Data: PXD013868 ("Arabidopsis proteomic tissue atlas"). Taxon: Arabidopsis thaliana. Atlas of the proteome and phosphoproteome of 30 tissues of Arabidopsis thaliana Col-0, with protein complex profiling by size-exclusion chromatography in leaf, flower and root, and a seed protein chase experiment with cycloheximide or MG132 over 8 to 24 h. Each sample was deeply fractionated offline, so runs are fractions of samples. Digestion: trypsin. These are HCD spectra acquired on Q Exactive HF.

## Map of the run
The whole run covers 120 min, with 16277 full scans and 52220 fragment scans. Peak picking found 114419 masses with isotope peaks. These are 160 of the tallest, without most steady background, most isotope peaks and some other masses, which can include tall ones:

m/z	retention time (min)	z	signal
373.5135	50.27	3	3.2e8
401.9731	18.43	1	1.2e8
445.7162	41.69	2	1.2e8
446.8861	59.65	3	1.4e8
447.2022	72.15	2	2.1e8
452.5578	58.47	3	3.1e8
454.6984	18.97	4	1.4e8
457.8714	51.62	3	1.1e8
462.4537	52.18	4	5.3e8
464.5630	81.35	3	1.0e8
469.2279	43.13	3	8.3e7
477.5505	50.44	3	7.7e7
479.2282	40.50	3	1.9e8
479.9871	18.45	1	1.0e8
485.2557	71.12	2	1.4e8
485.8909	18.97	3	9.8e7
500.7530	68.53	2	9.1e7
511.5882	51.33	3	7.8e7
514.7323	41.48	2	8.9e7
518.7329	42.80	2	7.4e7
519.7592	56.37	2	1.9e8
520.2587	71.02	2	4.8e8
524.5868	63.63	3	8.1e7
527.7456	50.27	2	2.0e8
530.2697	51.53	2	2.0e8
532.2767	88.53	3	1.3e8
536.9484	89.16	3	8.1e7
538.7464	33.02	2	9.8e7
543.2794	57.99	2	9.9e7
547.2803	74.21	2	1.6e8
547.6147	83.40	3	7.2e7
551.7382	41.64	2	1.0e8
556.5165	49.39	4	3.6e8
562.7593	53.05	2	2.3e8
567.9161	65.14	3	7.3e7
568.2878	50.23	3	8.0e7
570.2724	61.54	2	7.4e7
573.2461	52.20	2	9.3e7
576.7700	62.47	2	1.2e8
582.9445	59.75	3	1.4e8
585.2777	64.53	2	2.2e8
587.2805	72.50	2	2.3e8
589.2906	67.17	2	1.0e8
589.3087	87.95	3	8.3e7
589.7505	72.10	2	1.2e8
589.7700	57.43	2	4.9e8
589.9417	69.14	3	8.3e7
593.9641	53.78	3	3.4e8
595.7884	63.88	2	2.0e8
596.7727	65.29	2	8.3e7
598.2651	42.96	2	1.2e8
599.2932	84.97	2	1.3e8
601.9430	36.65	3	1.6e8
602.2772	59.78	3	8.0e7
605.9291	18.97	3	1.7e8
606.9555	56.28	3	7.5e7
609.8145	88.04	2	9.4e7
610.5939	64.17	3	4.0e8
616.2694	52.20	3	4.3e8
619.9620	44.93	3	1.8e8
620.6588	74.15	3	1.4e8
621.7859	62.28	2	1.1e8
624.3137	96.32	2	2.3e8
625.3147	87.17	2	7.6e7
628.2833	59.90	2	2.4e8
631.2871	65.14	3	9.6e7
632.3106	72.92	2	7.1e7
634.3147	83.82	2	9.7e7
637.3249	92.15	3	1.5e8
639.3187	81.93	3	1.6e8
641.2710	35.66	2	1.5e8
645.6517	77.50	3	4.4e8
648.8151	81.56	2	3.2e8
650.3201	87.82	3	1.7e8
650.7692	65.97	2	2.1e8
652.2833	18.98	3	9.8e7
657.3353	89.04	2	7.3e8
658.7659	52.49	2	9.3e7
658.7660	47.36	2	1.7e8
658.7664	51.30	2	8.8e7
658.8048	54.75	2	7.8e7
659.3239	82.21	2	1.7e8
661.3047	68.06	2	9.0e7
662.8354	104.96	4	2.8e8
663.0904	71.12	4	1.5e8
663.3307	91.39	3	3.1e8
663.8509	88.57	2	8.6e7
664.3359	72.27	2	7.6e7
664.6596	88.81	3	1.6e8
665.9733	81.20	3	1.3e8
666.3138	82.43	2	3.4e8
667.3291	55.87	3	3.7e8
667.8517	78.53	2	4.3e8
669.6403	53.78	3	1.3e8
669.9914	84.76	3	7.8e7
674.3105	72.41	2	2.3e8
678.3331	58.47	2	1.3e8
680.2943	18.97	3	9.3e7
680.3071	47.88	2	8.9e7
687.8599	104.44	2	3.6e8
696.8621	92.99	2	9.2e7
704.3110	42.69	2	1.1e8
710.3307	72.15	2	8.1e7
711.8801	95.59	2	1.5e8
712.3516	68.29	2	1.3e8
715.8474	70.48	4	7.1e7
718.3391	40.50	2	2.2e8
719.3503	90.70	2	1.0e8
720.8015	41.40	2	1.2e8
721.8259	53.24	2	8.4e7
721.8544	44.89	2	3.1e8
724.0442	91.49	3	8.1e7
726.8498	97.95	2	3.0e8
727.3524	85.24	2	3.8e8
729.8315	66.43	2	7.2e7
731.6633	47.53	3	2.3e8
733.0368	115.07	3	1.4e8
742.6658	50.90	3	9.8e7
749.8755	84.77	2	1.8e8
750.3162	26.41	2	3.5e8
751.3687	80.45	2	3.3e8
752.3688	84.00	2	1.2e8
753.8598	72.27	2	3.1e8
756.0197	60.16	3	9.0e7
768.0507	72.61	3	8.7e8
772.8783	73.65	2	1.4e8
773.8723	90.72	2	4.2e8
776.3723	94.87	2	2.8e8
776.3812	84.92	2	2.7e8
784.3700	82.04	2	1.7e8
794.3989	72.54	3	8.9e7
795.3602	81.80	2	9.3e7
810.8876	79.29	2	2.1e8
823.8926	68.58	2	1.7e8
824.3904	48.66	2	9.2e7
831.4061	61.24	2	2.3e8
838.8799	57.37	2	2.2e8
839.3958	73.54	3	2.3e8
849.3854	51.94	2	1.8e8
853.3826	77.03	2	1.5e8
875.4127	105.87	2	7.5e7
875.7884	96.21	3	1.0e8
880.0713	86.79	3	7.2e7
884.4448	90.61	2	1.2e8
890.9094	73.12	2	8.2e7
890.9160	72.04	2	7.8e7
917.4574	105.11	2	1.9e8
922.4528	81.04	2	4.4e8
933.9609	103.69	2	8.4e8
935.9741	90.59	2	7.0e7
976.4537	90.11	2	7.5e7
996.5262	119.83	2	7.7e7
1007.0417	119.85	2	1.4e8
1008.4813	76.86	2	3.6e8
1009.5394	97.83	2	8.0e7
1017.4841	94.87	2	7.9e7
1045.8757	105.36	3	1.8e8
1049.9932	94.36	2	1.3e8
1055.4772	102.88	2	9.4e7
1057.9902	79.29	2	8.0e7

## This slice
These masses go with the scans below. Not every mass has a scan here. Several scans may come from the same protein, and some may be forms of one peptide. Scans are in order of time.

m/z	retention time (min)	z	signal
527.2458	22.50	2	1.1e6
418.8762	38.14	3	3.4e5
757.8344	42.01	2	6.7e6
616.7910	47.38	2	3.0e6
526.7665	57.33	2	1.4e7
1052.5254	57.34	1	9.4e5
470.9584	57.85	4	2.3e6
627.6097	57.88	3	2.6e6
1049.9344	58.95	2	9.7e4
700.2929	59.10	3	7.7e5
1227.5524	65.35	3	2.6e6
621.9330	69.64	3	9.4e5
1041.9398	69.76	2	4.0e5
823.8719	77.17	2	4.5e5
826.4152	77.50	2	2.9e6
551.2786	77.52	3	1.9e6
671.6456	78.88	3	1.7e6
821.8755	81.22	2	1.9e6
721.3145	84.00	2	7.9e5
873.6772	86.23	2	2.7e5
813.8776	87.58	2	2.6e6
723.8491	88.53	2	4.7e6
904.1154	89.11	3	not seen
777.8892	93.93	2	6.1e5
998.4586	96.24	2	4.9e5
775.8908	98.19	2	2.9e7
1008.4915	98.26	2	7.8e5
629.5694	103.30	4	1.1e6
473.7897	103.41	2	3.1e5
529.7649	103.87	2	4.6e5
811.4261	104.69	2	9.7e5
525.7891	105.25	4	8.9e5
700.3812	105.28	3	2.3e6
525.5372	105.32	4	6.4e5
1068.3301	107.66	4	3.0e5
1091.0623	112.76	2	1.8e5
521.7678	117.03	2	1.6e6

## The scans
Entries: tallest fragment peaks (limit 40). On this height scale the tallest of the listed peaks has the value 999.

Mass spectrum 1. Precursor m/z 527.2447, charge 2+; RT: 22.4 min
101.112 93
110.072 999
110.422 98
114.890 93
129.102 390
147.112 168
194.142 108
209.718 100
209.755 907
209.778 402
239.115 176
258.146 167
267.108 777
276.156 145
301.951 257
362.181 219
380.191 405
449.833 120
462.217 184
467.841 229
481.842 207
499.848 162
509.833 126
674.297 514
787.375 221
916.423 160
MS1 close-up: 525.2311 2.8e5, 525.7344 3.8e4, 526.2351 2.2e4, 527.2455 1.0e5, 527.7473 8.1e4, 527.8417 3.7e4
Ion assignments: y1 (147.112) | y2 (276.156) | y4 (462.217) | y6 (674.297) | y7 (787.375) | y8 (916.423) | b2 (267.108) | b3 (380.191) | y1-H2O (129.102) | y2-H2O (258.146) | b3-H2O (362.181) | a2 (239.115) | imm H (110.072)
Best candidate: HEIPDGEEK
ID confidence: secure, 99%
Source protein: Nudix hydrolase 23, chloroplastic (NUDT23, P93740)

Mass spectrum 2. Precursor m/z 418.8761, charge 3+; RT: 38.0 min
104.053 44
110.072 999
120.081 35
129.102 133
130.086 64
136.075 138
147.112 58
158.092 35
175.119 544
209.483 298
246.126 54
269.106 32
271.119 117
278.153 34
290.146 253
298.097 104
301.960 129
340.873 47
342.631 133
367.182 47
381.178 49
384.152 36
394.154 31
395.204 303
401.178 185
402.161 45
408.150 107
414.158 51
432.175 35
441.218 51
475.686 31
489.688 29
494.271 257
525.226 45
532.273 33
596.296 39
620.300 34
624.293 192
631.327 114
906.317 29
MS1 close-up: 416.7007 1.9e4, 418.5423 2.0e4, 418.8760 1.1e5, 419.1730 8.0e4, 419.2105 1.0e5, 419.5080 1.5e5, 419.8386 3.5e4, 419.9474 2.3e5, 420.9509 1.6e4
Ion assignments: y1 (175.119) | y3 (395.204) | y4 (494.271) | y5 (631.327) | b2 (298.097) | b4 (525.226) | b5 (624.293) | b6 2+ (381.178) | y1-NH3 (158.092) | a5 (596.296) | imm H (110.072) | imm Y (136.075)
Best candidate: HC[+57.0215]INVHVYGR
ID confidence: secure, 99%
Source protein: hypothetical protein (AT9943_LOCUS5701, A0A7G2E6S2)

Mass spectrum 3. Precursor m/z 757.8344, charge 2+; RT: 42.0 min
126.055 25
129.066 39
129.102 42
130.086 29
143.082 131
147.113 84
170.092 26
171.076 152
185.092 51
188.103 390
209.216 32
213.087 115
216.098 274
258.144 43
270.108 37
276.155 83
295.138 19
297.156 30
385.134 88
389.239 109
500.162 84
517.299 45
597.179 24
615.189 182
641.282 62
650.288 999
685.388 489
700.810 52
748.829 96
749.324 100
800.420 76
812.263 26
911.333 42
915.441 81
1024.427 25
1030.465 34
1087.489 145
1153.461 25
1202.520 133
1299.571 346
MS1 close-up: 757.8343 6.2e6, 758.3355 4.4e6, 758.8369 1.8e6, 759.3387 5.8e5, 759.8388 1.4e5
Ion assignments: y1 (147.113) | y2 (276.155) | y3 (389.239) | y4 (517.299) | y6 (685.388) | y7 (800.420) | y8 (915.441) | y9 (1030.465) | y10 (1087.489) | y11 (1202.520) | y12 (1299.571) | y12 2+ (650.288) | y13 2+ (700.810) | b2 (216.098) | y1-H2O (129.102) | y1-NH3 (130.086) | y2-H2O (258.144) | y12-H2O 2+ (641.282) | b3-H2O (295.138) | b8-H2O (812.263) | a2 (188.103) | precursor-H2O 2+ (748.829) | precursor-NH3 2+ (749.324) | internal PD-CO (185.092) | internal PD (213.087) | internal PDG (270.108) | internal PAQ (297.156) | internal PDGD (385.134) | internal PDGDD (500.162) | internal PDGDDD (615.189)
Best candidate: NTPDGDDDPAQLEK
ID confidence: secure, 99%
Source protein: Tetratricopeptide repeat (TPR)-like superfamily protein (TPR8, F4JG03)

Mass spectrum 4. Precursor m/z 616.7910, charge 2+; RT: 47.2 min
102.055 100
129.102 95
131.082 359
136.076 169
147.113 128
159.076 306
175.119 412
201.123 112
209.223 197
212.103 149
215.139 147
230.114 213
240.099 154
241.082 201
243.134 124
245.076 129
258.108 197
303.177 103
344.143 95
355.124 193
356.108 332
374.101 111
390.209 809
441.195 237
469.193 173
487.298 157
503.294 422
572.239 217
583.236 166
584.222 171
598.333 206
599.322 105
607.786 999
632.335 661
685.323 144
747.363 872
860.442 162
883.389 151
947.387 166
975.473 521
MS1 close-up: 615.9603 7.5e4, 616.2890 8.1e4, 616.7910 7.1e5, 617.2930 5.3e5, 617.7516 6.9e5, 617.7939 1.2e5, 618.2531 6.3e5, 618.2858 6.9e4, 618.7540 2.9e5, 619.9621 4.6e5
Ion assignments: y1 (175.119) | y2 (303.177) | y3 (390.209) | y4 (503.294) | y5 (632.335) | y6 (747.363) | y7 (860.442) | y8 (975.473) | b2 (258.108) | b2-H2O (240.099) | b2-NH3 (241.082) | b3-H2O (355.124) | b3-NH3 (356.108) | b4-NH3 (469.193) | b5-H2O (583.236) | b5-NH3 (584.222) | a2 (230.114) | precursor-H2O 2+ (607.786) | internal IS (201.123) | internal EI-CO (215.139) | internal EI (243.134) | internal ED (245.076) | internal DLD (344.143) | imm E (102.055)
Best candidate: QEDLDEISQR
ID confidence: secure, 99%
Source protein: Probable serine/threonine protein kinase IRE (IRE, Q9LE81)

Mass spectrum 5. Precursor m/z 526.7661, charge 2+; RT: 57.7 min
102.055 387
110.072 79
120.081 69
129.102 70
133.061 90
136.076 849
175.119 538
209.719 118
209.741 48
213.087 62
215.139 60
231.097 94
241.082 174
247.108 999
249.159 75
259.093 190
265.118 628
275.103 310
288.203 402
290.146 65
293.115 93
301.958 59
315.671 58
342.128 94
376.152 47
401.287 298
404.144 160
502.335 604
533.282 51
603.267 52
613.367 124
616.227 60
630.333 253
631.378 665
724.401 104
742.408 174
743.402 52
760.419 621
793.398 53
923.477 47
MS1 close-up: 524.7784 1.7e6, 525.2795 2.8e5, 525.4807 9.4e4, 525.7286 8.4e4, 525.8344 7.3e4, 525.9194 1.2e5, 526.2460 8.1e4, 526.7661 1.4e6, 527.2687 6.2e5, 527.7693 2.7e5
Ion assignments: y1 (175.119) | y2 (288.203) | y3 (401.287) | y4 (502.335) | y5 (631.378) | y6 (760.419) | y7 (923.477) | b2 (293.115) | y5-H2O (613.367) | y6-H2O (742.408) | b2-H2O (275.103) | b3-H2O (404.144) | a1 (102.055) | a2 (265.118) | internal ET-H2O (213.087) | internal TL (215.139) | internal ET (231.097) | internal EE-H2O (241.082) | internal EE (259.093) | imm Y (136.076)
Best candidate: EYEETLIR
ID confidence: secure, 99%
Source protein: Probable polyamine transporter At1g31830 (At1g31830, Q9C6S5)

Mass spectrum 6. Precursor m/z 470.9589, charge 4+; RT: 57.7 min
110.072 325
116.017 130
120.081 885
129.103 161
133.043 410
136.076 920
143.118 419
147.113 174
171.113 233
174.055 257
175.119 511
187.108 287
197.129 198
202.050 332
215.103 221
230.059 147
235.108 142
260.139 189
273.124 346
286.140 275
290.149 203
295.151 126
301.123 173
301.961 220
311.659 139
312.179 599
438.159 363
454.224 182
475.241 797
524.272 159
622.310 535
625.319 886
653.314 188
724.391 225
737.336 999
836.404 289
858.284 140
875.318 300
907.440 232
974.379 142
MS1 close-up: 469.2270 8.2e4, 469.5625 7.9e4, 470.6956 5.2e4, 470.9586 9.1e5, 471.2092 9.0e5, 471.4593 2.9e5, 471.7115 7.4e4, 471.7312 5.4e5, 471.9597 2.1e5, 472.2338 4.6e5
Ion assignments: y1 (175.119) | y2 (312.179) | y3 (475.241) | y4 (622.310) | y4 2+ (311.659) | y5 (737.336) | y6 (836.404) | y7 (907.440) | y7 2+ (454.224) | b7 (875.318) | b7 2+ (438.159) | b8 (974.379) | y2-NH3 (295.151) | b7-NH3 (858.284) | a1 (133.043) | internal VA-CO (143.118) | internal VA (171.113) | internal DV-CO (187.108) | internal DV (215.103) | internal ADV (286.140) | imm H (110.072) | imm F (120.081) | imm Y (136.076)
Best candidate: C[+57.0215]NYHNADVAVDFYHR
ID confidence: secure, 99%
Source protein: Beta-glucosidase 20 (BGLU20, Q84WV2)

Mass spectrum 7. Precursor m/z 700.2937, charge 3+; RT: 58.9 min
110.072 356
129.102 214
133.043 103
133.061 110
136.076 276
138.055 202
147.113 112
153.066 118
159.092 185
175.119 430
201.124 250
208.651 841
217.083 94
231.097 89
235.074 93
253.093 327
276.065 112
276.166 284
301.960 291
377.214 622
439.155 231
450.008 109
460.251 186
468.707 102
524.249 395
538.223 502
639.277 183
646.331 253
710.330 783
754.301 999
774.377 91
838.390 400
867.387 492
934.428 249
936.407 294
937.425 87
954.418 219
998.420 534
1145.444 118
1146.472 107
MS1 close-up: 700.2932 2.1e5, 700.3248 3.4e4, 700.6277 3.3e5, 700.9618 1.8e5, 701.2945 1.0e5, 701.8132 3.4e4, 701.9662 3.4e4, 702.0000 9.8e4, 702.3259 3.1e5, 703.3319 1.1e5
Ion assignments: y1 (175.119) | y2 (276.166) | y3 (377.214) | y4 (524.249) | y5 (710.330) | y6 (838.390) | y7 (998.420) | y8 (1145.444) | b2 (253.093) | b4 (439.155) | b5 (538.223) | b6 (639.277) | b7 (754.301) | b8 (867.387) | b9 (954.418) | y4-CH4SO (460.251) | y5-CH4SO (646.331) | b9-H2O (936.407) | b9-H2O 2+ (468.707) | internal VT (201.124) | internal TD (217.083) | internal SM[+15.9949] (235.074) | imm H (110.072) | imm C(cam) (133.043) | imm W (159.092)
Best candidate: HDGEVTDLSM[+15.9949]C[+57.0215]QWM[+15.9949]TTR
ID confidence: secure, 99%
Source protein: Enhancer of mRNA-decapping protein 4 (VCS, Q9LTT8) (or a close relative)

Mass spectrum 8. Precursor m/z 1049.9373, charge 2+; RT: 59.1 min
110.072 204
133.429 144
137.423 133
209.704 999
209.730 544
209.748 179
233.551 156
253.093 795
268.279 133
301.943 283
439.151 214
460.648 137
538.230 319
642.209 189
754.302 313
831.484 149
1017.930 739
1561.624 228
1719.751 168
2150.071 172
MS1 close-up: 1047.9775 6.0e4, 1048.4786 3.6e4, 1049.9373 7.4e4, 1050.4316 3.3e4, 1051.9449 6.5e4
Same neutral mass as scan 7, at another charge and at about the same time. Shared peaks include scan 7's b2, b4, b5 and b7.
Ion assignments: y12 (1561.624) | b2 (253.093) | b4 (439.151) | b5 (538.230) | b7 (754.302) | precursor-CH4SO 2+ (1017.930) | imm H (110.072)
Best candidate: HDGEVTDLSM[+15.9949]C[+57.0215]QWM[+15.9949]TTR
ID confidence: probable, 90%
Source protein: Enhancer of mRNA-decapping protein 4 (VCS, Q9LTT8) (or a close relative)

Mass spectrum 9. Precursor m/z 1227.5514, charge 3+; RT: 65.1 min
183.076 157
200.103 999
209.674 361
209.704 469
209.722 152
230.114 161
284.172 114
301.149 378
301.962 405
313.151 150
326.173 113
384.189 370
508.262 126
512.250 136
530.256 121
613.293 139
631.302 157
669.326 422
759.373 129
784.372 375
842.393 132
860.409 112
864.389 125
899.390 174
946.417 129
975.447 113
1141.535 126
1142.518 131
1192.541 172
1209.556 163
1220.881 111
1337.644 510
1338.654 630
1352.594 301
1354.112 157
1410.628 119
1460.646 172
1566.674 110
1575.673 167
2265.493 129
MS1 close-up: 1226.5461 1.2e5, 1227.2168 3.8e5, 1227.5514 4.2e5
Ion assignments: none made
Best candidate: no reliable match

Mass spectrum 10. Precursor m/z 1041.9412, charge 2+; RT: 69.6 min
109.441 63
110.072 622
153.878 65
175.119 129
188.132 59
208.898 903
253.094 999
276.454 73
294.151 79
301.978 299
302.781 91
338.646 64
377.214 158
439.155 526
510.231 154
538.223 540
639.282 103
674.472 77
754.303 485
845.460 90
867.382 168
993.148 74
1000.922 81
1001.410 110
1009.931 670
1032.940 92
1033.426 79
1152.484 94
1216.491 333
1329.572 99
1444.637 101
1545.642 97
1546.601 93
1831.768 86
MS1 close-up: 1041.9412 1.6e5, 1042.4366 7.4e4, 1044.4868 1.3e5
Relative to scan 7, this peptide measures about 15.99 Da lighter. The peaks in common include that scan's b2, b4, b5, b6, b7, b8, y1 and y3.
Ion assignments: y1 (175.119) | y3 (377.214) | y9 (1216.491) | y10 (1329.572) | y12 (1545.642) | b2 (253.094) | b4 (439.155) | b5 (538.223) | b6 (639.282) | b7 (754.303) | b8 (867.382) | y9-CH4SO (1152.484) | a5 (510.231) | precursor-CH4SO 2+ (1009.931) | precursor-H2O 2+ (1032.940) | precursor-NH3 2+ (1033.426) | imm H (110.072)
Best candidate: HDGEVTDLSM[+15.9949]C[+57.0215]QWMTTR
ID confidence: uncertain, 55%
Could also be: HDGEVTDLSMC[+57.0215]QWM[+15.9949]TTR [uncertain, 45%]
The fragments leave the site open.
Source protein: Enhancer of mRNA-decapping protein 4 (VCS, Q9LTT8) (or a close relative)

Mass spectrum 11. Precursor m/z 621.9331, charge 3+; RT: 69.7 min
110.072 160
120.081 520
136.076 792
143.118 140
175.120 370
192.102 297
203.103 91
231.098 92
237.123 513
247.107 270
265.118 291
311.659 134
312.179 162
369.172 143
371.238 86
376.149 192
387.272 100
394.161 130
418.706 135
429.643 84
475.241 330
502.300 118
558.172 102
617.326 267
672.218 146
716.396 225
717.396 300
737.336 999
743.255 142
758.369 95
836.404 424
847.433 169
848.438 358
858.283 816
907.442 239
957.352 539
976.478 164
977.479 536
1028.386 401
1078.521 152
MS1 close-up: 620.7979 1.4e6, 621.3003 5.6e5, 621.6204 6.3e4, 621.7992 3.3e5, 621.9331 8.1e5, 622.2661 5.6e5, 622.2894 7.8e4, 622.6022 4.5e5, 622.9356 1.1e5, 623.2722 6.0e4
Relative to scan 6, the neutral mass is about 17.03 Da lighter. The peaks in common include scan 6's y1, y2, y3, y4 2+, y5, y6 and y7. Moved by the same mass, divided by the ion's charge: scan 6's b7 to 858.283, b7 2+ to 429.643, b8 to 957.352.
Ion assignments: y1 (175.120) | y2 (312.179) | y3 (475.241) | y4 2+ (311.659) | y5 (737.336) | y5 2+ (369.172) | y6 (836.404) | y6 2+ (418.706) | y7 (907.442) | b4 (558.172) | b5 (672.218) | b6 (743.255) | b7 (858.283) | b7 2+ (429.643) | b8 (957.352) | b9 (1028.386) | imm H (110.072) | imm F (120.081) | imm Y (136.076)
Best candidate: C[+57.0215]N[-17.0265]YHNADVAVDFYHR
ID confidence: uncertain, 55%
Could also be: C[+57.0215]NYHN[-17.0265]ADVAVDFYHR [outside chance, 15%]
The fragments leave the site open.
Source protein: Beta-glucosidase 20 (BGLU20, Q84WV2), if the peptide is right

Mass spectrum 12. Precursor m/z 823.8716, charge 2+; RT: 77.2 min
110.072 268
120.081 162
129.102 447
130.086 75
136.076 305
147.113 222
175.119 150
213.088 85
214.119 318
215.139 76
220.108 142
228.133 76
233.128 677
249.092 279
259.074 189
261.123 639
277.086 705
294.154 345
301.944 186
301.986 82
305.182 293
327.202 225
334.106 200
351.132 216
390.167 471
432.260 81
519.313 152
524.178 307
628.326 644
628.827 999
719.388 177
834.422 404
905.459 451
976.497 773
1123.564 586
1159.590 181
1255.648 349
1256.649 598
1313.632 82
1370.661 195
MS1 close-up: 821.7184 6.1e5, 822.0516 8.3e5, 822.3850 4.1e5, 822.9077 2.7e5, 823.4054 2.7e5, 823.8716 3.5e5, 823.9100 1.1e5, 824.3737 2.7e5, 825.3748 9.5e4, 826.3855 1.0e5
Ion assignments: y1 (147.113) | y3 (305.182) | y5 (519.313) | y7 (719.388) | y8 (834.422) | y9 (905.459) | y10 (976.497) | y11 (1123.564) | y12 (1313.632) | y13 (1370.661) | b2 (277.086) | b3 (334.106) | b4 (524.178) | y1-H2O (129.102) | y1-NH3 (130.086) | b2-CH4SO (213.088) | b2-H2O (259.074) | a2 (249.092) | internal TI (215.139) | imm F (120.081)
Best candidate: M[+15.9949]EGW[+3.9949]FAADAETISAK
ID confidence: probable, 90%
Source protein: Polyamine oxidase 2 (PAO2, Q9SKX5) (or a close relative)

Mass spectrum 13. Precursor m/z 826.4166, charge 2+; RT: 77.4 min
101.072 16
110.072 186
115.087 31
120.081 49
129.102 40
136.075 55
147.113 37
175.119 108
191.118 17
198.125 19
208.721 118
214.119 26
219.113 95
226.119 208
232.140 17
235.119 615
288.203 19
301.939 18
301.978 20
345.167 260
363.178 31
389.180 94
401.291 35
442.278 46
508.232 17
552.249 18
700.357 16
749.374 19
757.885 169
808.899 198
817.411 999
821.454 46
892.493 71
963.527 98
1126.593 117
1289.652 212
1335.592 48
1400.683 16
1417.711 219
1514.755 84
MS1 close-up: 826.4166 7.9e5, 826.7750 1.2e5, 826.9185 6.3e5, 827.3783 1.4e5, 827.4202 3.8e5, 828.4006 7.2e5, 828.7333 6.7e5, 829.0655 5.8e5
Ion assignments: y1 (175.119) | y2 (288.203) | y3 (401.291) | y6 (821.454) | y7 (892.493) | y8 (963.527) | y9 (1126.593) | y10 (1289.652) | y11 (1417.711) | y12 (1514.755) | y12 2+ (757.885) | b2 (235.119) | b3 (363.178) | y11-NH3 (1400.683) | y11-H2O 2+ (700.357) | y12-NH3 2+ (749.374) | b3-H2O (345.167) | b4-H2O (508.232) | precursor-H2O 2+ (817.411) | internal PQ-CO (198.125) | internal PQ (226.119) | internal PQY (389.180) | internal PQYY (552.249) | imm Q (101.072) | imm H (110.072) | imm Y (136.075)
Best candidate: HPQYYAAYQELLR
ID confidence: secure, 99%
Source protein: hypothetical protein (AT9943_LOCUS10463, A0A7G2EKY2)

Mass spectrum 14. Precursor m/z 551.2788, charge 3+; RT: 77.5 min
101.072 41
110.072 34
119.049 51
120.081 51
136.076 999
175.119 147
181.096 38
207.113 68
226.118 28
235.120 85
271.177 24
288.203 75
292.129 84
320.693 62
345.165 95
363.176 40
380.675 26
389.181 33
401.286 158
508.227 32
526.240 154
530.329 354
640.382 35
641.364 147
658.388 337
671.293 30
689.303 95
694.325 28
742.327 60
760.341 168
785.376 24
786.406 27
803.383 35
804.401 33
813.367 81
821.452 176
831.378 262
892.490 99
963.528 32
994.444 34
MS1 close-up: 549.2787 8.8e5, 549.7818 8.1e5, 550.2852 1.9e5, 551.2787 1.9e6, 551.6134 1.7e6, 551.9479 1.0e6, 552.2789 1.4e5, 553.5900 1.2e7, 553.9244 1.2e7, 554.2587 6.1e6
The same neutral mass as scan 13, at another charge and at about the same time. The peaks in common include scan 13's b2, b3, y1, y2, y3, y6, y7 and y8.
Ion assignments: y1 (175.119) | y2 (288.203) | y3 (401.286) | y4 (530.329) | y5 (658.388) | y6 (821.452) | y7 (892.490) | y8 (963.528) | b2 (235.120) | b3 (363.176) | b4 (526.240) | b5 (689.303) | b6 (760.341) | b6 2+ (380.675) | b7 (831.378) | b8 (994.444) | y2-NH3 (271.177) | y5-H2O (640.382) | y5-NH3 (641.364) | y5-H2O 2+ (320.693) | b3-H2O (345.165) | b4-H2O (508.227) | b5-H2O (671.293) | b6-H2O (742.327) | b7-H2O (813.367) | a7 (803.383) | internal PQ (226.118) | internal QY (292.129) | internal PQY (389.181) | imm Q (101.072) | imm H (110.072) | imm Y (136.076)
Best candidate: HPQYYAAYQELLR
ID confidence: secure, 99%
Source protein: hypothetical protein (AT9943_LOCUS10463, A0A7G2EKY2)

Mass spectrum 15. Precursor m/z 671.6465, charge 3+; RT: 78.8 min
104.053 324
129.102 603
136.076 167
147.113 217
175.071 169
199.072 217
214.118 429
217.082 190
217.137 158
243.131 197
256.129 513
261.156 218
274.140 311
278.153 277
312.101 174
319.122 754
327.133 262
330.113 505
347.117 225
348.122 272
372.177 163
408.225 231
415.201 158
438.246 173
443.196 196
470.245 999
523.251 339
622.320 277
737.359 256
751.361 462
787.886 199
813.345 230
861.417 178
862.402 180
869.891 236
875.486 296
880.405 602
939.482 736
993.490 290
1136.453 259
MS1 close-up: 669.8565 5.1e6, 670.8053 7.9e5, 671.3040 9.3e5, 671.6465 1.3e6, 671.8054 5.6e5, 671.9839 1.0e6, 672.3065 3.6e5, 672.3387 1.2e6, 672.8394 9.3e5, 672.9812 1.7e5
Ion assignments: y9 (939.482) | y9 2+ (470.245) | b2 (347.117) | y9-CH4SO (875.486) | y9-CH4SO 2+ (438.246) | a2 (319.122) | internal EEL (372.177) | imm M (104.053)
Best candidate: C[+57.0215]WDQEELLPGGHGLM[+15.9949]VR
ID confidence: uncertain, 60%
Source protein: Polyamine oxidase 2 (PAO2, Q9SKX5) (or a close relative), if the peptide is right

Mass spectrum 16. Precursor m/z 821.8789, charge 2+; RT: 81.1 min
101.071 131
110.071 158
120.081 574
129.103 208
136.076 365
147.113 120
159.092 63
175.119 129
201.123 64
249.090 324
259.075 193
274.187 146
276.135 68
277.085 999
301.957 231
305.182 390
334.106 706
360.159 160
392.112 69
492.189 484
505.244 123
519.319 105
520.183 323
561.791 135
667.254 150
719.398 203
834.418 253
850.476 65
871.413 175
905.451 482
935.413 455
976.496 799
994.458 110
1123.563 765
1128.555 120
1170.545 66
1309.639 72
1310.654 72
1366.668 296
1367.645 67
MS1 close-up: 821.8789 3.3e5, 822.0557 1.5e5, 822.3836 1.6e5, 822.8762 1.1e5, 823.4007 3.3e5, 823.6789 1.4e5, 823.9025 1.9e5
Relative to scan 12, the neutral mass is about 3.99 Da lighter. The peaks in common include scan 12's y1, y3, y5, y7, y8, y9, y10 and y11. Shifted by that mass: scan 12's b4 to 520.183, y12 to 1309.639, y13 to 1366.668.
Ion assignments: y1 (147.113) | y3 (305.182) | y5 (519.319) | y7 (719.398) | y8 (834.418) | y9 (905.451) | y10 (976.496) | y11 (1123.563) | y12 (1309.639) | y13 (1366.668) | b2 (277.085) | b3 (334.106) | b4 (520.183) | b5 (667.254) | y1-H2O (129.103) | y2-NH3 (201.123) | b2-H2O (259.075) | a2 (249.090) | a4 (492.189) | imm F (120.081) | imm W (159.092) | y12 13C (1310.654)
Best candidate: M[+15.9949]EGWFAADAETISAK
ID confidence: secure, 99%
Source protein: Polyamine oxidase 2 (PAO2, Q9SKX5) (or a close relative)

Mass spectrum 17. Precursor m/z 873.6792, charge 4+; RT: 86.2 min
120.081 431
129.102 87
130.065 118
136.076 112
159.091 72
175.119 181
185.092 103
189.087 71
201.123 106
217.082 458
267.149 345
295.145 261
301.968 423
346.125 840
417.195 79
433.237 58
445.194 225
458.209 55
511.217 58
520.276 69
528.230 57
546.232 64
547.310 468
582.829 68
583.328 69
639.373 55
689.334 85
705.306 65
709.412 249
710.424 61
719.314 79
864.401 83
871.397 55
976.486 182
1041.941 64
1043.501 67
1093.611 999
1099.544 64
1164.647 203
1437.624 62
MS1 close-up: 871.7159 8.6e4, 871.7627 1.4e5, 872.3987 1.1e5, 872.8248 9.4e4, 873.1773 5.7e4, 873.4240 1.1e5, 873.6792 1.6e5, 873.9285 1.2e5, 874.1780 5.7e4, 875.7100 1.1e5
Ion assignments: y1 (175.119) | y6 (709.412) | y10 (1093.611) | y10 2+ (547.310) | y11 (1164.647) | y11 2+ (582.829) | y12 2+ (639.373) | b2 (217.082) | b3 (346.125) | b4 (445.194) | b5-H2O (528.230) | a2 (189.087) | internal SP (185.092) | internal VT (201.123) | y11 2+ 13C (583.328)
Best candidate: TDEVTTELAGEGPM[+15.9949]SHDSPEILAPSSLGLNHIR at M+2
ID confidence: probable, 90%
Source protein: Probable serine/threonine protein kinase IRE (IRE, Q9LE81)

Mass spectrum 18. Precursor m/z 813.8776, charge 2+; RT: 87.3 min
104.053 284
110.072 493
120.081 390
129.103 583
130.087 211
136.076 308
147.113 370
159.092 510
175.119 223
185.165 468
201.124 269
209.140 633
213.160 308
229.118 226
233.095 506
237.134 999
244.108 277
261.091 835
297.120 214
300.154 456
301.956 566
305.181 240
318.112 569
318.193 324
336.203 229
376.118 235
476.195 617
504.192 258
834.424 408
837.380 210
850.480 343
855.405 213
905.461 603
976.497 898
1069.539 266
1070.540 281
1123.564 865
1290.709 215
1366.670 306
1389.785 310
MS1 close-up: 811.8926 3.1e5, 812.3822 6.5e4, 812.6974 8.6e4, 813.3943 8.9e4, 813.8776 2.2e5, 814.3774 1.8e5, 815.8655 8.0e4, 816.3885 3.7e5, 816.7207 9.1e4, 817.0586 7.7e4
Compared with scan 16, the neutral mass is about 16.00 Da lighter. Shared peaks include scan 16's y1, y3, y8, y9, y10, y11 and y13. Moved by the same mass: scan 16's b2 to 261.091, b3 to 318.112, b4 to 504.192.
Ion assignments: y1 (147.113) | y3 (305.181) | y8 (834.424) | y9 (905.461) | y10 (976.497) | y11 (1123.564) | y13 (1366.670) | b2 (261.091) | b3 (318.112) | b4 (504.192) | y1-H2O (129.103) | y1-NH3 (130.087) | y2-NH3 (201.124) | a2 (233.095) | a4 (476.195) | internal GW (244.108) | imm M (104.053) | imm F (120.081) | imm W (159.092)
Best candidate: MEGWFAADAETISAK
ID confidence: secure, 99%
Source protein: Polyamine oxidase 2 (PAO2, Q9SKX5) (or a close relative)

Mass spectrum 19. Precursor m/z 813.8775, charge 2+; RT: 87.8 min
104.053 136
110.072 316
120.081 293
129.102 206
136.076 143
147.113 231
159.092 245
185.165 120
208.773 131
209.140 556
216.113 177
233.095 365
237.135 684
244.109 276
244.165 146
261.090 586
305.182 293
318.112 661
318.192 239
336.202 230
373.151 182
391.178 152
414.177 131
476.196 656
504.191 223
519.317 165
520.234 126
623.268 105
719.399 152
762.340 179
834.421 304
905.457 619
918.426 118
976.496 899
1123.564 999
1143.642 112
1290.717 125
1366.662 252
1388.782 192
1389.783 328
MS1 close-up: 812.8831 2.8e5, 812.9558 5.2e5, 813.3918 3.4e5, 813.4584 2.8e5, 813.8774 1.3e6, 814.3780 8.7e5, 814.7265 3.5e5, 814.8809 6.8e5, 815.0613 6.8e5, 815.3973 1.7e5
Same precursor as scan 18. The peaks in common include that scan's b4, y1, y3, y8, y9, y10, y11 and y13.
Ion assignments: y1 (147.113) | y3 (305.182) | y5 (519.317) | y7 (719.399) | y8 (834.421) | y9 (905.457) | y10 (976.496) | y11 (1123.564) | y13 (1366.662) | b2 (261.090) | b3 (318.112) | b4 (504.191) | y1-H2O (129.102) | a2 (233.095) | a4 (476.196) | internal GW-CO (216.113) | internal GW (244.109) | internal EGW (373.151) | internal GWF (391.178) | imm M (104.053) | imm F (120.081) | imm W (159.092)
Best candidate: MEGWFAADAETISAK
ID confidence: secure, 99%
Source protein: Polyamine oxidase 2 (PAO2, Q9SKX5) (or a close relative)

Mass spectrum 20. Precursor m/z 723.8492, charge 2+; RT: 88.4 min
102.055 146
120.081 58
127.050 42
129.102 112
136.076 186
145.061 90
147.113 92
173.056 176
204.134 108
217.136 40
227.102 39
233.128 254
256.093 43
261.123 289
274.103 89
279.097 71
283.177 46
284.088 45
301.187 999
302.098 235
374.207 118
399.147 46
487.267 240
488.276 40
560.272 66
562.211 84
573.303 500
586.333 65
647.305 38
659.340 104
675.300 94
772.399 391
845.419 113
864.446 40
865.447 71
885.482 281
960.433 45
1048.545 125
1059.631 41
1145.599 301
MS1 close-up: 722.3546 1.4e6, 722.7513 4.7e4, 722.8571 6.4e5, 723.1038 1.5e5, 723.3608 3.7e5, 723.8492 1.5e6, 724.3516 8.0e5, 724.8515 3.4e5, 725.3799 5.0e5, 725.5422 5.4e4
Ion assignments: y1 (147.113) | y2 (204.134) | y3 (301.187) | y4 (487.267) | y5 (586.333) | y7 (772.399) | y8 (885.482) | y9 (1048.545) | y10 (1145.599) | y10 2+ (573.303) | b2 (173.056) | b3 (302.098) | b4 (399.147) | b5 (562.211) | b6 (675.300) | b9 (960.433) | y1-H2O (129.102) | y3-H2O (283.177) | b3-H2O (284.088) | a2 (145.061) | a3 (274.103) | a6 (647.305) | internal EP (227.102) | internal PY-CO (233.128) | internal PY (261.123) | internal PYL (374.207) | internal PYLGE (560.272) | internal PYLGEV (659.340) | imm E (102.055) | imm Y (136.076)
Best candidate: N[+0.9840]GEPYLGEVWPGK
ID confidence: secure, 98%
Source protein: Maltase (AT9943_LOCUS18913, A0A7G2FDZ4)

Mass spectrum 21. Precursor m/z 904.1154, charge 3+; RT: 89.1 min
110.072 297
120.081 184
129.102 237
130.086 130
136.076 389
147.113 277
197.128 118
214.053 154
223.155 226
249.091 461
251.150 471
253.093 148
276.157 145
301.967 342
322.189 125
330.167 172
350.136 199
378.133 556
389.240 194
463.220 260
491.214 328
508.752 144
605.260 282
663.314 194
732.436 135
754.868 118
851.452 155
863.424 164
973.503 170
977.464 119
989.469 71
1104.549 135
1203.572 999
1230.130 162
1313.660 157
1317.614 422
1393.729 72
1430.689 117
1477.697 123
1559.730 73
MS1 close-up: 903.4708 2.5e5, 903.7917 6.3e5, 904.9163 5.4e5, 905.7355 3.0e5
Ion assignments: y1 (147.113) | y2 (276.157) | y3 (389.240) | y6 (732.436) | b9 (973.503) | b10 (1104.549) | b18 2+ (989.469) | y1-H2O (129.102) | y1-NH3 (130.086) | imm F (120.081)
Best candidate: RLAAVEGFEMVSGDEKEEPFVLEK at M+1
ID confidence: probable, 90%
Source protein: Mitochondrial ATP-independent inner membrane protease subunit 2 (IMP1B, Q84VZ6)

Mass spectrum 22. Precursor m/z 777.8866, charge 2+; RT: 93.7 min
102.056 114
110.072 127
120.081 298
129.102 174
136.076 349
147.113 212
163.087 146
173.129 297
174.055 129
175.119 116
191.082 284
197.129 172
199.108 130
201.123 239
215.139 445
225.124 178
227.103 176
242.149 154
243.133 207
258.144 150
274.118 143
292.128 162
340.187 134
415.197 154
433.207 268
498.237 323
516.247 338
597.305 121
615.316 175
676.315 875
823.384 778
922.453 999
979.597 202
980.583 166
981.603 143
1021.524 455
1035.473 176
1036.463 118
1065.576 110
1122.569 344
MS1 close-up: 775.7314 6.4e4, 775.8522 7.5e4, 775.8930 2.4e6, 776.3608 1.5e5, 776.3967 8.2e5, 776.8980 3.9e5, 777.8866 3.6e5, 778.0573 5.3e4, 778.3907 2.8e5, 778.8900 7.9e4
Ion assignments: y1 (147.113) | y6 (676.315) | y7 (823.384) | y8 (922.453) | y9 (1021.524) | y10 (1122.569) | b2 (243.133) | b3 (433.207) | y1-H2O (129.102) | y2-H2O (258.144) | b2-H2O (225.124) | b3-H2O (415.197) | b4-H2O (516.247) | b5-H2O (615.316) | a1 (102.056) | a2 (215.139) | internal TV-CO (173.129) | internal TV (201.123) | internal W[+3.9949]T-H2O (274.118) | internal W[+3.9949]T (292.128) | imm F (120.081)
Best candidate: ELW[+3.9949]TVVFPSESEK
ID confidence: probable, 90%
Source protein: ER membrane protein complex subunit 1 (AT9943_LOCUS18901, A0A7G2FBW7)

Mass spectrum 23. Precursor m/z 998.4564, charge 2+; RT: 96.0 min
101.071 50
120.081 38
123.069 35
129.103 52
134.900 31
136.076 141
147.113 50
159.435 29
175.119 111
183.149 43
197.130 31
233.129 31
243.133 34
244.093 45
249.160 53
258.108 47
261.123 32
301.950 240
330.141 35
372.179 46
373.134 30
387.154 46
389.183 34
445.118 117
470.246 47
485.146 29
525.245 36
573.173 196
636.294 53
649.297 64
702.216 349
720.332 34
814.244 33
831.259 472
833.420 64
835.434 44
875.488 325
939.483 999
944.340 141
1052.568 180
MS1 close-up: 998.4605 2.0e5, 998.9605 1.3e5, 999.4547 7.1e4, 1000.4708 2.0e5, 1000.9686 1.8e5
Ion assignments: y1 (175.119) | y9 (939.483) | y9 2+ (470.246) | y10 (1052.568) | b3 (445.118) | b4 (573.173) | b5 (702.216) | b6 (831.259) | b7 (944.340) | y9-CH4SO (875.488) | b6-NH3 (814.244) | internal EL (243.133) | internal DQ (244.093) | internal QE (258.108) | internal EEL (372.179) | internal DQE (373.134) | internal QEE (387.154) | imm Q (101.071)
Best candidate: C[+39.9949]WDQEELLPGGHGLM[+15.9949]VR
ID confidence: outside chance, 35%
Source protein: Polyamine oxidase 2 (PAO2, Q9SKX5) (or a close relative), if the peptide is right

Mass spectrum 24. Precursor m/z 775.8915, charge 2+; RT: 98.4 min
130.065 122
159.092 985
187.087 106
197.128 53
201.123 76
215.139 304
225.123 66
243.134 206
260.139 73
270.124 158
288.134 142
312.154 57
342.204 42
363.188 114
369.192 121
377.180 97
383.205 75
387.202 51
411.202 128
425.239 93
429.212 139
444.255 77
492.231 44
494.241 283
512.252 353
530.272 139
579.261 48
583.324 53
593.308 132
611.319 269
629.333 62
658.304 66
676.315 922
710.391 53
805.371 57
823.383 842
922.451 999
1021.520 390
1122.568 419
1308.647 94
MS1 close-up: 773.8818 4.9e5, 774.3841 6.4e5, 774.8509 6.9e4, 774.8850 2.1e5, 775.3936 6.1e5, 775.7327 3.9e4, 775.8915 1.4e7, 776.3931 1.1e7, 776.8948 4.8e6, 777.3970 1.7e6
Against scan 22, the neutral mass is about 3.99 Da lighter. Recurring here: that scan's b2, y6, y7, y8, y9 and y10. Shifted by that mass: that scan's b3 to 429.212.
Ion assignments: y3 (363.188) | y4 (492.231) | y5 (579.261) | y6 (676.315) | y7 (823.383) | y8 (922.451) | y9 (1021.520) | y10 (1122.568) | y11 (1308.647) | b2 (243.134) | b3 (429.212) | b5 (629.333) | y6-H2O (658.304) | y7-H2O (805.371) | b2-H2O (225.123) | b3-H2O (411.202) | b4-H2O (512.252) | b5-H2O (611.319) | b6-H2O (710.391) | a2 (215.139) | internal TV (201.123) | internal WT-CO (260.139) | internal WT-H2O (270.124) | internal WT (288.134) | internal WTV-H2O (369.192) | internal WTV (387.202) | imm W (159.092)
Best candidate: ELWTVVFPSESEK
ID confidence: secure, 99%
Source protein: ER membrane protein complex subunit 1 (AT9943_LOCUS18901, A0A7G2FBW7)

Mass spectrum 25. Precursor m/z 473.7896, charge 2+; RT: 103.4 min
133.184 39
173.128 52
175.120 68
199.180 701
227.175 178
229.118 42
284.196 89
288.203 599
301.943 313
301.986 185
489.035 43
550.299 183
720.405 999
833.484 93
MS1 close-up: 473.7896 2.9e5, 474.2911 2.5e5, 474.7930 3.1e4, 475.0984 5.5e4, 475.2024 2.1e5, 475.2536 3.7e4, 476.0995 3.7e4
Ion assignments: y1 (175.120) | y2 (288.203) | y4 (550.299) | y6 (720.405) | y7 (833.484) | b2 (227.175) | b3 (284.196) | a2 (199.180) | internal DL (229.118)
Best candidate: ILGIFDLR
ID confidence: secure, 99%
Source protein: CRAL-TRIO domain-containing protein (Q9FML7)

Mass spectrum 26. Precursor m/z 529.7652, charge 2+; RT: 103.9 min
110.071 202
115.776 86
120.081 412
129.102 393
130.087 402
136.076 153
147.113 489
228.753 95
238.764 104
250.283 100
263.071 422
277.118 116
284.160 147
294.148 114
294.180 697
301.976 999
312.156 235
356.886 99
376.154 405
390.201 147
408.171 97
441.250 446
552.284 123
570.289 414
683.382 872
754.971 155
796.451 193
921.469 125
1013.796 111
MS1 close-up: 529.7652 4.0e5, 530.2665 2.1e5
Ion assignments: y1 (147.113) | y2 (294.180) | y3 (441.250) | y4 (570.289) | y5 (683.382) | y6 (796.451) | b2 (263.071) | b3 (376.154) | y1-H2O (129.102) | y1-NH3 (130.087) | y4-H2O (552.284) | b3-CH4SO (312.156) | internal EF (277.118) | internal LEF (390.201) | imm F (120.081)
Best candidate: M[+15.9949]DLLEFFK
ID confidence: secure, 99%
Source protein: ABC transporter I family member 19 (ABCI19, Q3EDJ0) (or a close relative)

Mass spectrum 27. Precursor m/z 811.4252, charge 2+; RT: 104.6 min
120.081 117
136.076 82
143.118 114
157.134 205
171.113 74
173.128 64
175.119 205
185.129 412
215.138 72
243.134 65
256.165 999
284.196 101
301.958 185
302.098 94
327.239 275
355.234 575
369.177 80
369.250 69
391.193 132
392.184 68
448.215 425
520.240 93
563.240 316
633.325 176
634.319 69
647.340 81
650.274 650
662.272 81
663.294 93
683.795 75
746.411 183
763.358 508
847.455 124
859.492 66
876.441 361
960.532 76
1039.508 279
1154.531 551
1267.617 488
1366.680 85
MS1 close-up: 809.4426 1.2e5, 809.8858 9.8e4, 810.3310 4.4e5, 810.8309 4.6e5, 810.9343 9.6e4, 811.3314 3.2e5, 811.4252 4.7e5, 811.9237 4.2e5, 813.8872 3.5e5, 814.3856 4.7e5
Ion assignments: y1 (175.119) | y3 (391.193) | y4 (448.215) | y5 (563.240) | y6 (650.274) | y7 (763.358) | y8 (876.441) | y9 (1039.508) | y10 (1154.531) | y11 (1267.617) | y12 (1366.680) | b2 (185.129) | b3 (256.165) | b4 (355.234) | b7 (746.411) | b8 (859.492) | a2 (157.134) | a4 (327.239) | internal AV-CO (143.118) | internal AV (171.113) | internal LAV (284.196) | internal IDY (392.184) | imm Y (136.076)
Best candidate: ALAVIDYLISN[+0.9840]GSER
ID confidence: secure, 99%
Source protein: Maltase (AT9943_LOCUS18913, A0A7G2FDZ4)

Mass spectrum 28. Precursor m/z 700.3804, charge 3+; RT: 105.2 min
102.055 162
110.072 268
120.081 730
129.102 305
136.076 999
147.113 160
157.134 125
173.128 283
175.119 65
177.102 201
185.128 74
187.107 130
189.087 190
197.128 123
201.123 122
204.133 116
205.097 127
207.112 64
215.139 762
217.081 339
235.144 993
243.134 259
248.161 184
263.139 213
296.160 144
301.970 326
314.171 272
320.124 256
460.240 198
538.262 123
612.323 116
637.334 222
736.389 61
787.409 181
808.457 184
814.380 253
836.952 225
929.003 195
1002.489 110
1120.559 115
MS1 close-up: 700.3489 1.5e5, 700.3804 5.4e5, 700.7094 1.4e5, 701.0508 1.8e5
Ion assignments: y1 (147.113) | y2 (204.133) | y5 2+ (263.139) | y8 (808.457) | y15 2+ (787.409) | y16 2+ (836.952) | y18 2+ (929.003) | b2 (243.134) | b3 (314.171) | y1-H2O (129.102) | y2-NH3 (187.107) | b3-H2O (296.160) | b12-H2O 2+ (637.334) | a1 (102.055) | a2 (215.139) | internal IA-CO (157.134) | internal LS-CO (173.128) | internal GF-CO (177.102) | internal IA (185.128) | internal LS (201.123) | internal GF (205.097) | imm H (110.072) | imm F (120.081)
Best candidate: EIAIVSHSGFLHGLLSSFGK
ID confidence: probable, 90%
Source protein: Phosphoglycerate mutase-like protein (PGM, Q8GY96)

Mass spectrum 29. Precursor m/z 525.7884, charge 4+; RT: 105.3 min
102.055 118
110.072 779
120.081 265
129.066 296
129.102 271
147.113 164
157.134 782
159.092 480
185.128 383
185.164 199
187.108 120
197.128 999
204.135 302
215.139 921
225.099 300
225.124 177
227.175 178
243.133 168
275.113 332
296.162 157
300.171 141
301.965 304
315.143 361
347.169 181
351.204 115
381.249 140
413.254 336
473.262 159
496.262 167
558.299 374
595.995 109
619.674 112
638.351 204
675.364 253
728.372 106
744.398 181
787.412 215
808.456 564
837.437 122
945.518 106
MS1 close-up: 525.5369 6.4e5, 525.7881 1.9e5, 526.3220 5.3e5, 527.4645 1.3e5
Ion assignments: y1 (147.113) | y2 (204.135) | y3 (351.204) | y6 (638.351) | y8 (808.456) | y9 (945.518) | y9 2+ (473.262) | y13 2+ (675.364) | y14 3+ (496.262) | y15 2+ (787.412) | y16 3+ (558.299) | y17 3+ (595.995) | y18 3+ (619.674) | b2 (243.133) | y1-H2O (129.102) | y2-NH3 (187.108) | b2-H2O (225.124) | b3-H2O (296.162) | a1 (102.055) | a2 (215.139) | internal IA-CO (157.134) | internal IA (185.128) | internal SH (225.099) | internal LL (227.175) | imm H (110.072) | imm F (120.081)
Best candidate: EIAIVSHSGFLHGLLSSFGK at M+1
ID confidence: secure, 99%
Source protein: Phosphoglycerate mutase-like protein (PGM, Q8GY96)

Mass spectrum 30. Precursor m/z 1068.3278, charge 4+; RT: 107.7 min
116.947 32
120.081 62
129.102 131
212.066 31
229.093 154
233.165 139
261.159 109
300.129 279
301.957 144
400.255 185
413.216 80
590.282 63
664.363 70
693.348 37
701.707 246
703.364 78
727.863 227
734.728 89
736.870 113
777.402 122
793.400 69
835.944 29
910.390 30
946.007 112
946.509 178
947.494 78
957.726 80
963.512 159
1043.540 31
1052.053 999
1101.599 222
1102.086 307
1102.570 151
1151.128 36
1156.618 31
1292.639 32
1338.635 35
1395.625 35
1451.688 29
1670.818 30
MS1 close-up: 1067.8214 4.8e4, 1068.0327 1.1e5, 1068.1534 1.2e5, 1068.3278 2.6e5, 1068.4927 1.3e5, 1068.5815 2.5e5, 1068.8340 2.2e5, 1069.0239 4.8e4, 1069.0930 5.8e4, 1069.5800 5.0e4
Ion assignments: none made
Best candidate: unknown

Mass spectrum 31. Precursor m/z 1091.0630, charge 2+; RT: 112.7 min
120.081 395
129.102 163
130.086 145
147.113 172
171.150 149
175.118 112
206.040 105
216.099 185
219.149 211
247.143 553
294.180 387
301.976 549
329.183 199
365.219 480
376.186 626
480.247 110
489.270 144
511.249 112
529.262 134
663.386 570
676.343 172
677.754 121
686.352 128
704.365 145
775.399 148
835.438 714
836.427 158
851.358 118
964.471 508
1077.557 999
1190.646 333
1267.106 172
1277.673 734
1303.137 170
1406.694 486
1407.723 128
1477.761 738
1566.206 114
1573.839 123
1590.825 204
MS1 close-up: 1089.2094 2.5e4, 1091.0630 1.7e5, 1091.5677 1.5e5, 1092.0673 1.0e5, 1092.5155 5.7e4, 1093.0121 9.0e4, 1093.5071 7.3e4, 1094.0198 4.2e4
Ion assignments: y1 (147.113) | y2 (294.180) | y3 (365.219) | y6 (663.386) | y8 (835.438) | y9 (964.471) | y10 (1077.557) | y11 (1190.646) | y12 (1277.673) | y13 (1406.694) | y14 (1477.761) | y15 (1590.825) | b2 (247.143) | b3 (376.186) | b6 (704.365) | b7 (775.399) | y1-H2O (129.102) | y1-NH3 (130.086) | y15-NH3 (1573.839) | b6-H2O (686.352) | a2 (219.149) | internal SQ (216.099) | internal SQL (329.183) | imm F (120.081)
Best candidate: VFESQLAESILEGDGQLAFK
ID confidence: secure, 99%
Source protein: Protein TIC236, chloroplastic (TIC236, F4ISL7)

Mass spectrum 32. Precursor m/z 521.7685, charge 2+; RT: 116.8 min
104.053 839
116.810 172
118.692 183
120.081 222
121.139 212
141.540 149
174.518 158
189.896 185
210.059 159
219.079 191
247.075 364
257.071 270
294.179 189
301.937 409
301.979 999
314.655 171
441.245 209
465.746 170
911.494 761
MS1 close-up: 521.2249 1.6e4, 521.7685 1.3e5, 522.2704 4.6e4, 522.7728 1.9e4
Compared with scan 26, the neutral mass is about 15.99 Da lighter. The peaks in common include that scan's y2 and y3. Shifted by that mass: that scan's b2 to 247.075.
Ion assignments: y2 (294.179) | y3 (441.245) | y7 (911.494) | b2 (247.075) | a2 (219.079) | imm M (104.053) | imm F (120.081)
Best candidate: MDLLEFFK
ID confidence: secure, 98%
Source protein: ABC transporter I family member 19 (ABCI19, Q3EDJ0) (or a close relative)

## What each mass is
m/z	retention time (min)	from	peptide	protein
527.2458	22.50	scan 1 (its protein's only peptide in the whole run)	HEIPDGEEK	NUDT23 (rests on one peptide)
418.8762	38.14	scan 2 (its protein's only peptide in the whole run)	HC[+57.0215]INVHVYGR	hypothetical protein (A0A7G2E6S2) (rests on one peptide)
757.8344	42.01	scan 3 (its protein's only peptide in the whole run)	NTPDGDDDPAQLEK	TPR8 (rests on one peptide)
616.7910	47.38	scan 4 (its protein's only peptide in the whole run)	QEDLDEISQR	IRE (rests on one peptide)
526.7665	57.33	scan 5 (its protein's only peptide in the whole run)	EYEETLIR	At1g31830 (rests on one peptide)
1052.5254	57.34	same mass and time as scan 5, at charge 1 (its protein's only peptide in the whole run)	EYEETLIR	At1g31830 (rests on one peptide)
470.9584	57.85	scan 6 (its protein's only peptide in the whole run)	C[+57.0215]NYHNADVAVDFYHR	BGLU20 (rests on one peptide)
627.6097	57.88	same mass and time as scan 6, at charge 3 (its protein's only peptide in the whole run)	C[+57.0215]NYHNADVAVDFYHR	BGLU20 (rests on one peptide)
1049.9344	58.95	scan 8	HDGEVTDLSM[+15.9949]C[+57.0215]QWM[+15.9949]TTR	VCS (or a close relative)
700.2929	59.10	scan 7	HDGEVTDLSM[+15.9949]C[+57.0215]QWM[+15.9949]TTR	VCS (or a close relative)
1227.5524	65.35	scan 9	no label	-
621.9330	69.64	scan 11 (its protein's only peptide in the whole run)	C[+57.0215]N[-17.0265]YHNADVAVDFYHR (uncertain)	BGLU20, if the peptide is right (rests on one peptide)
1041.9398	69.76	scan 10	HDGEVTDLSM[+15.9949]C[+57.0215]QWMTTR (site uncertain)	VCS (or a close relative)
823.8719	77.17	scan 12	M[+15.9949]EGW[+3.9949]FAADAETISAK	PAO2 (or a close relative)
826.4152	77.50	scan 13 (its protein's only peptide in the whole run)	HPQYYAAYQELLR	hypothetical protein (A0A7G2EKY2) (rests on one peptide)
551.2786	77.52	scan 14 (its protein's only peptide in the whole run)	HPQYYAAYQELLR	hypothetical protein (A0A7G2EKY2) (rests on one peptide)
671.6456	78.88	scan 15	C[+57.0215]WDQEELLPGGHGLM[+15.9949]VR (uncertain)	PAO2 (or a close relative), if the peptide is right
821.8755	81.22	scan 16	M[+15.9949]EGWFAADAETISAK	PAO2 (or a close relative)
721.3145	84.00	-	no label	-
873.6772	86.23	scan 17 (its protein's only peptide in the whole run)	TDEVTTELAGEGPM[+15.9949]SHDSPEILAPSSLGLNHIR at M+2	IRE (rests on one peptide)
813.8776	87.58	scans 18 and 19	MEGWFAADAETISAK	PAO2 (or a close relative)
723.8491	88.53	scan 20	N[+0.9840]GEPYLGEVWPGK	Maltase (A0A7G2FDZ4)
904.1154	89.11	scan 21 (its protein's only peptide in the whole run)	RLAAVEGFEMVSGDEKEEPFVLEK at M+1	IMP1B (rests on one peptide)
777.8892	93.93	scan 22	ELW[+3.9949]TVVFPSESEK	ER membrane protein complex subunit 1 (A0A7G2FBW7)
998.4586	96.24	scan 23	C[+39.9949]WDQEELLPGGHGLM[+15.9949]VR (only a guess)	PAO2 (or a close relative), if the peptide is right
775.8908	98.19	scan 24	ELWTVVFPSESEK	ER membrane protein complex subunit 1 (A0A7G2FBW7)
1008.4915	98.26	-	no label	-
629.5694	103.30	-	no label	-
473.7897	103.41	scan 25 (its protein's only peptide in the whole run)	ILGIFDLR	CRAL-TRIO domain-containing protein (Q9FML7) (rests on one peptide)
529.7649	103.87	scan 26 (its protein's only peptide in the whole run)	M[+15.9949]DLLEFFK	ABCI19 (or a close relative) (rests on one peptide)
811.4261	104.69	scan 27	ALAVIDYLISN[+0.9840]GSER	Maltase (A0A7G2FDZ4)
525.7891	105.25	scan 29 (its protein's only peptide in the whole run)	EIAIVSHSGFLHGLLSSFGK at M+1	PGM (rests on one peptide)
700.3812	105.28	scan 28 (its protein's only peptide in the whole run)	EIAIVSHSGFLHGLLSSFGK	PGM (rests on one peptide)
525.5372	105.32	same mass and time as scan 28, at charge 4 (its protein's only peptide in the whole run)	EIAIVSHSGFLHGLLSSFGK	PGM (rests on one peptide)
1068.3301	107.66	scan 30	no label	-
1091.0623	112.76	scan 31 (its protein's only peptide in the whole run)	VFESQLAESILEGDGQLAFK	TIC236 (rests on one peptide)
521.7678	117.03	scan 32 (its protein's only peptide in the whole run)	MDLLEFFK	ABCI19 (or a close relative) (rests on one peptide)

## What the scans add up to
- Scans 4 and 17: 2 peptides of Probable serine/threonine protein kinase IRE (IRE, Q9LE81). These scans cover residues 52-84 and 561-570 of its 1168 residues.
- Scans 20 and 27: 2 peptides of Maltase (AT9943_LOCUS18913, A0A7G2FDZ4). These scans cover residues 23-37 and 835-847 of its 1324 residues.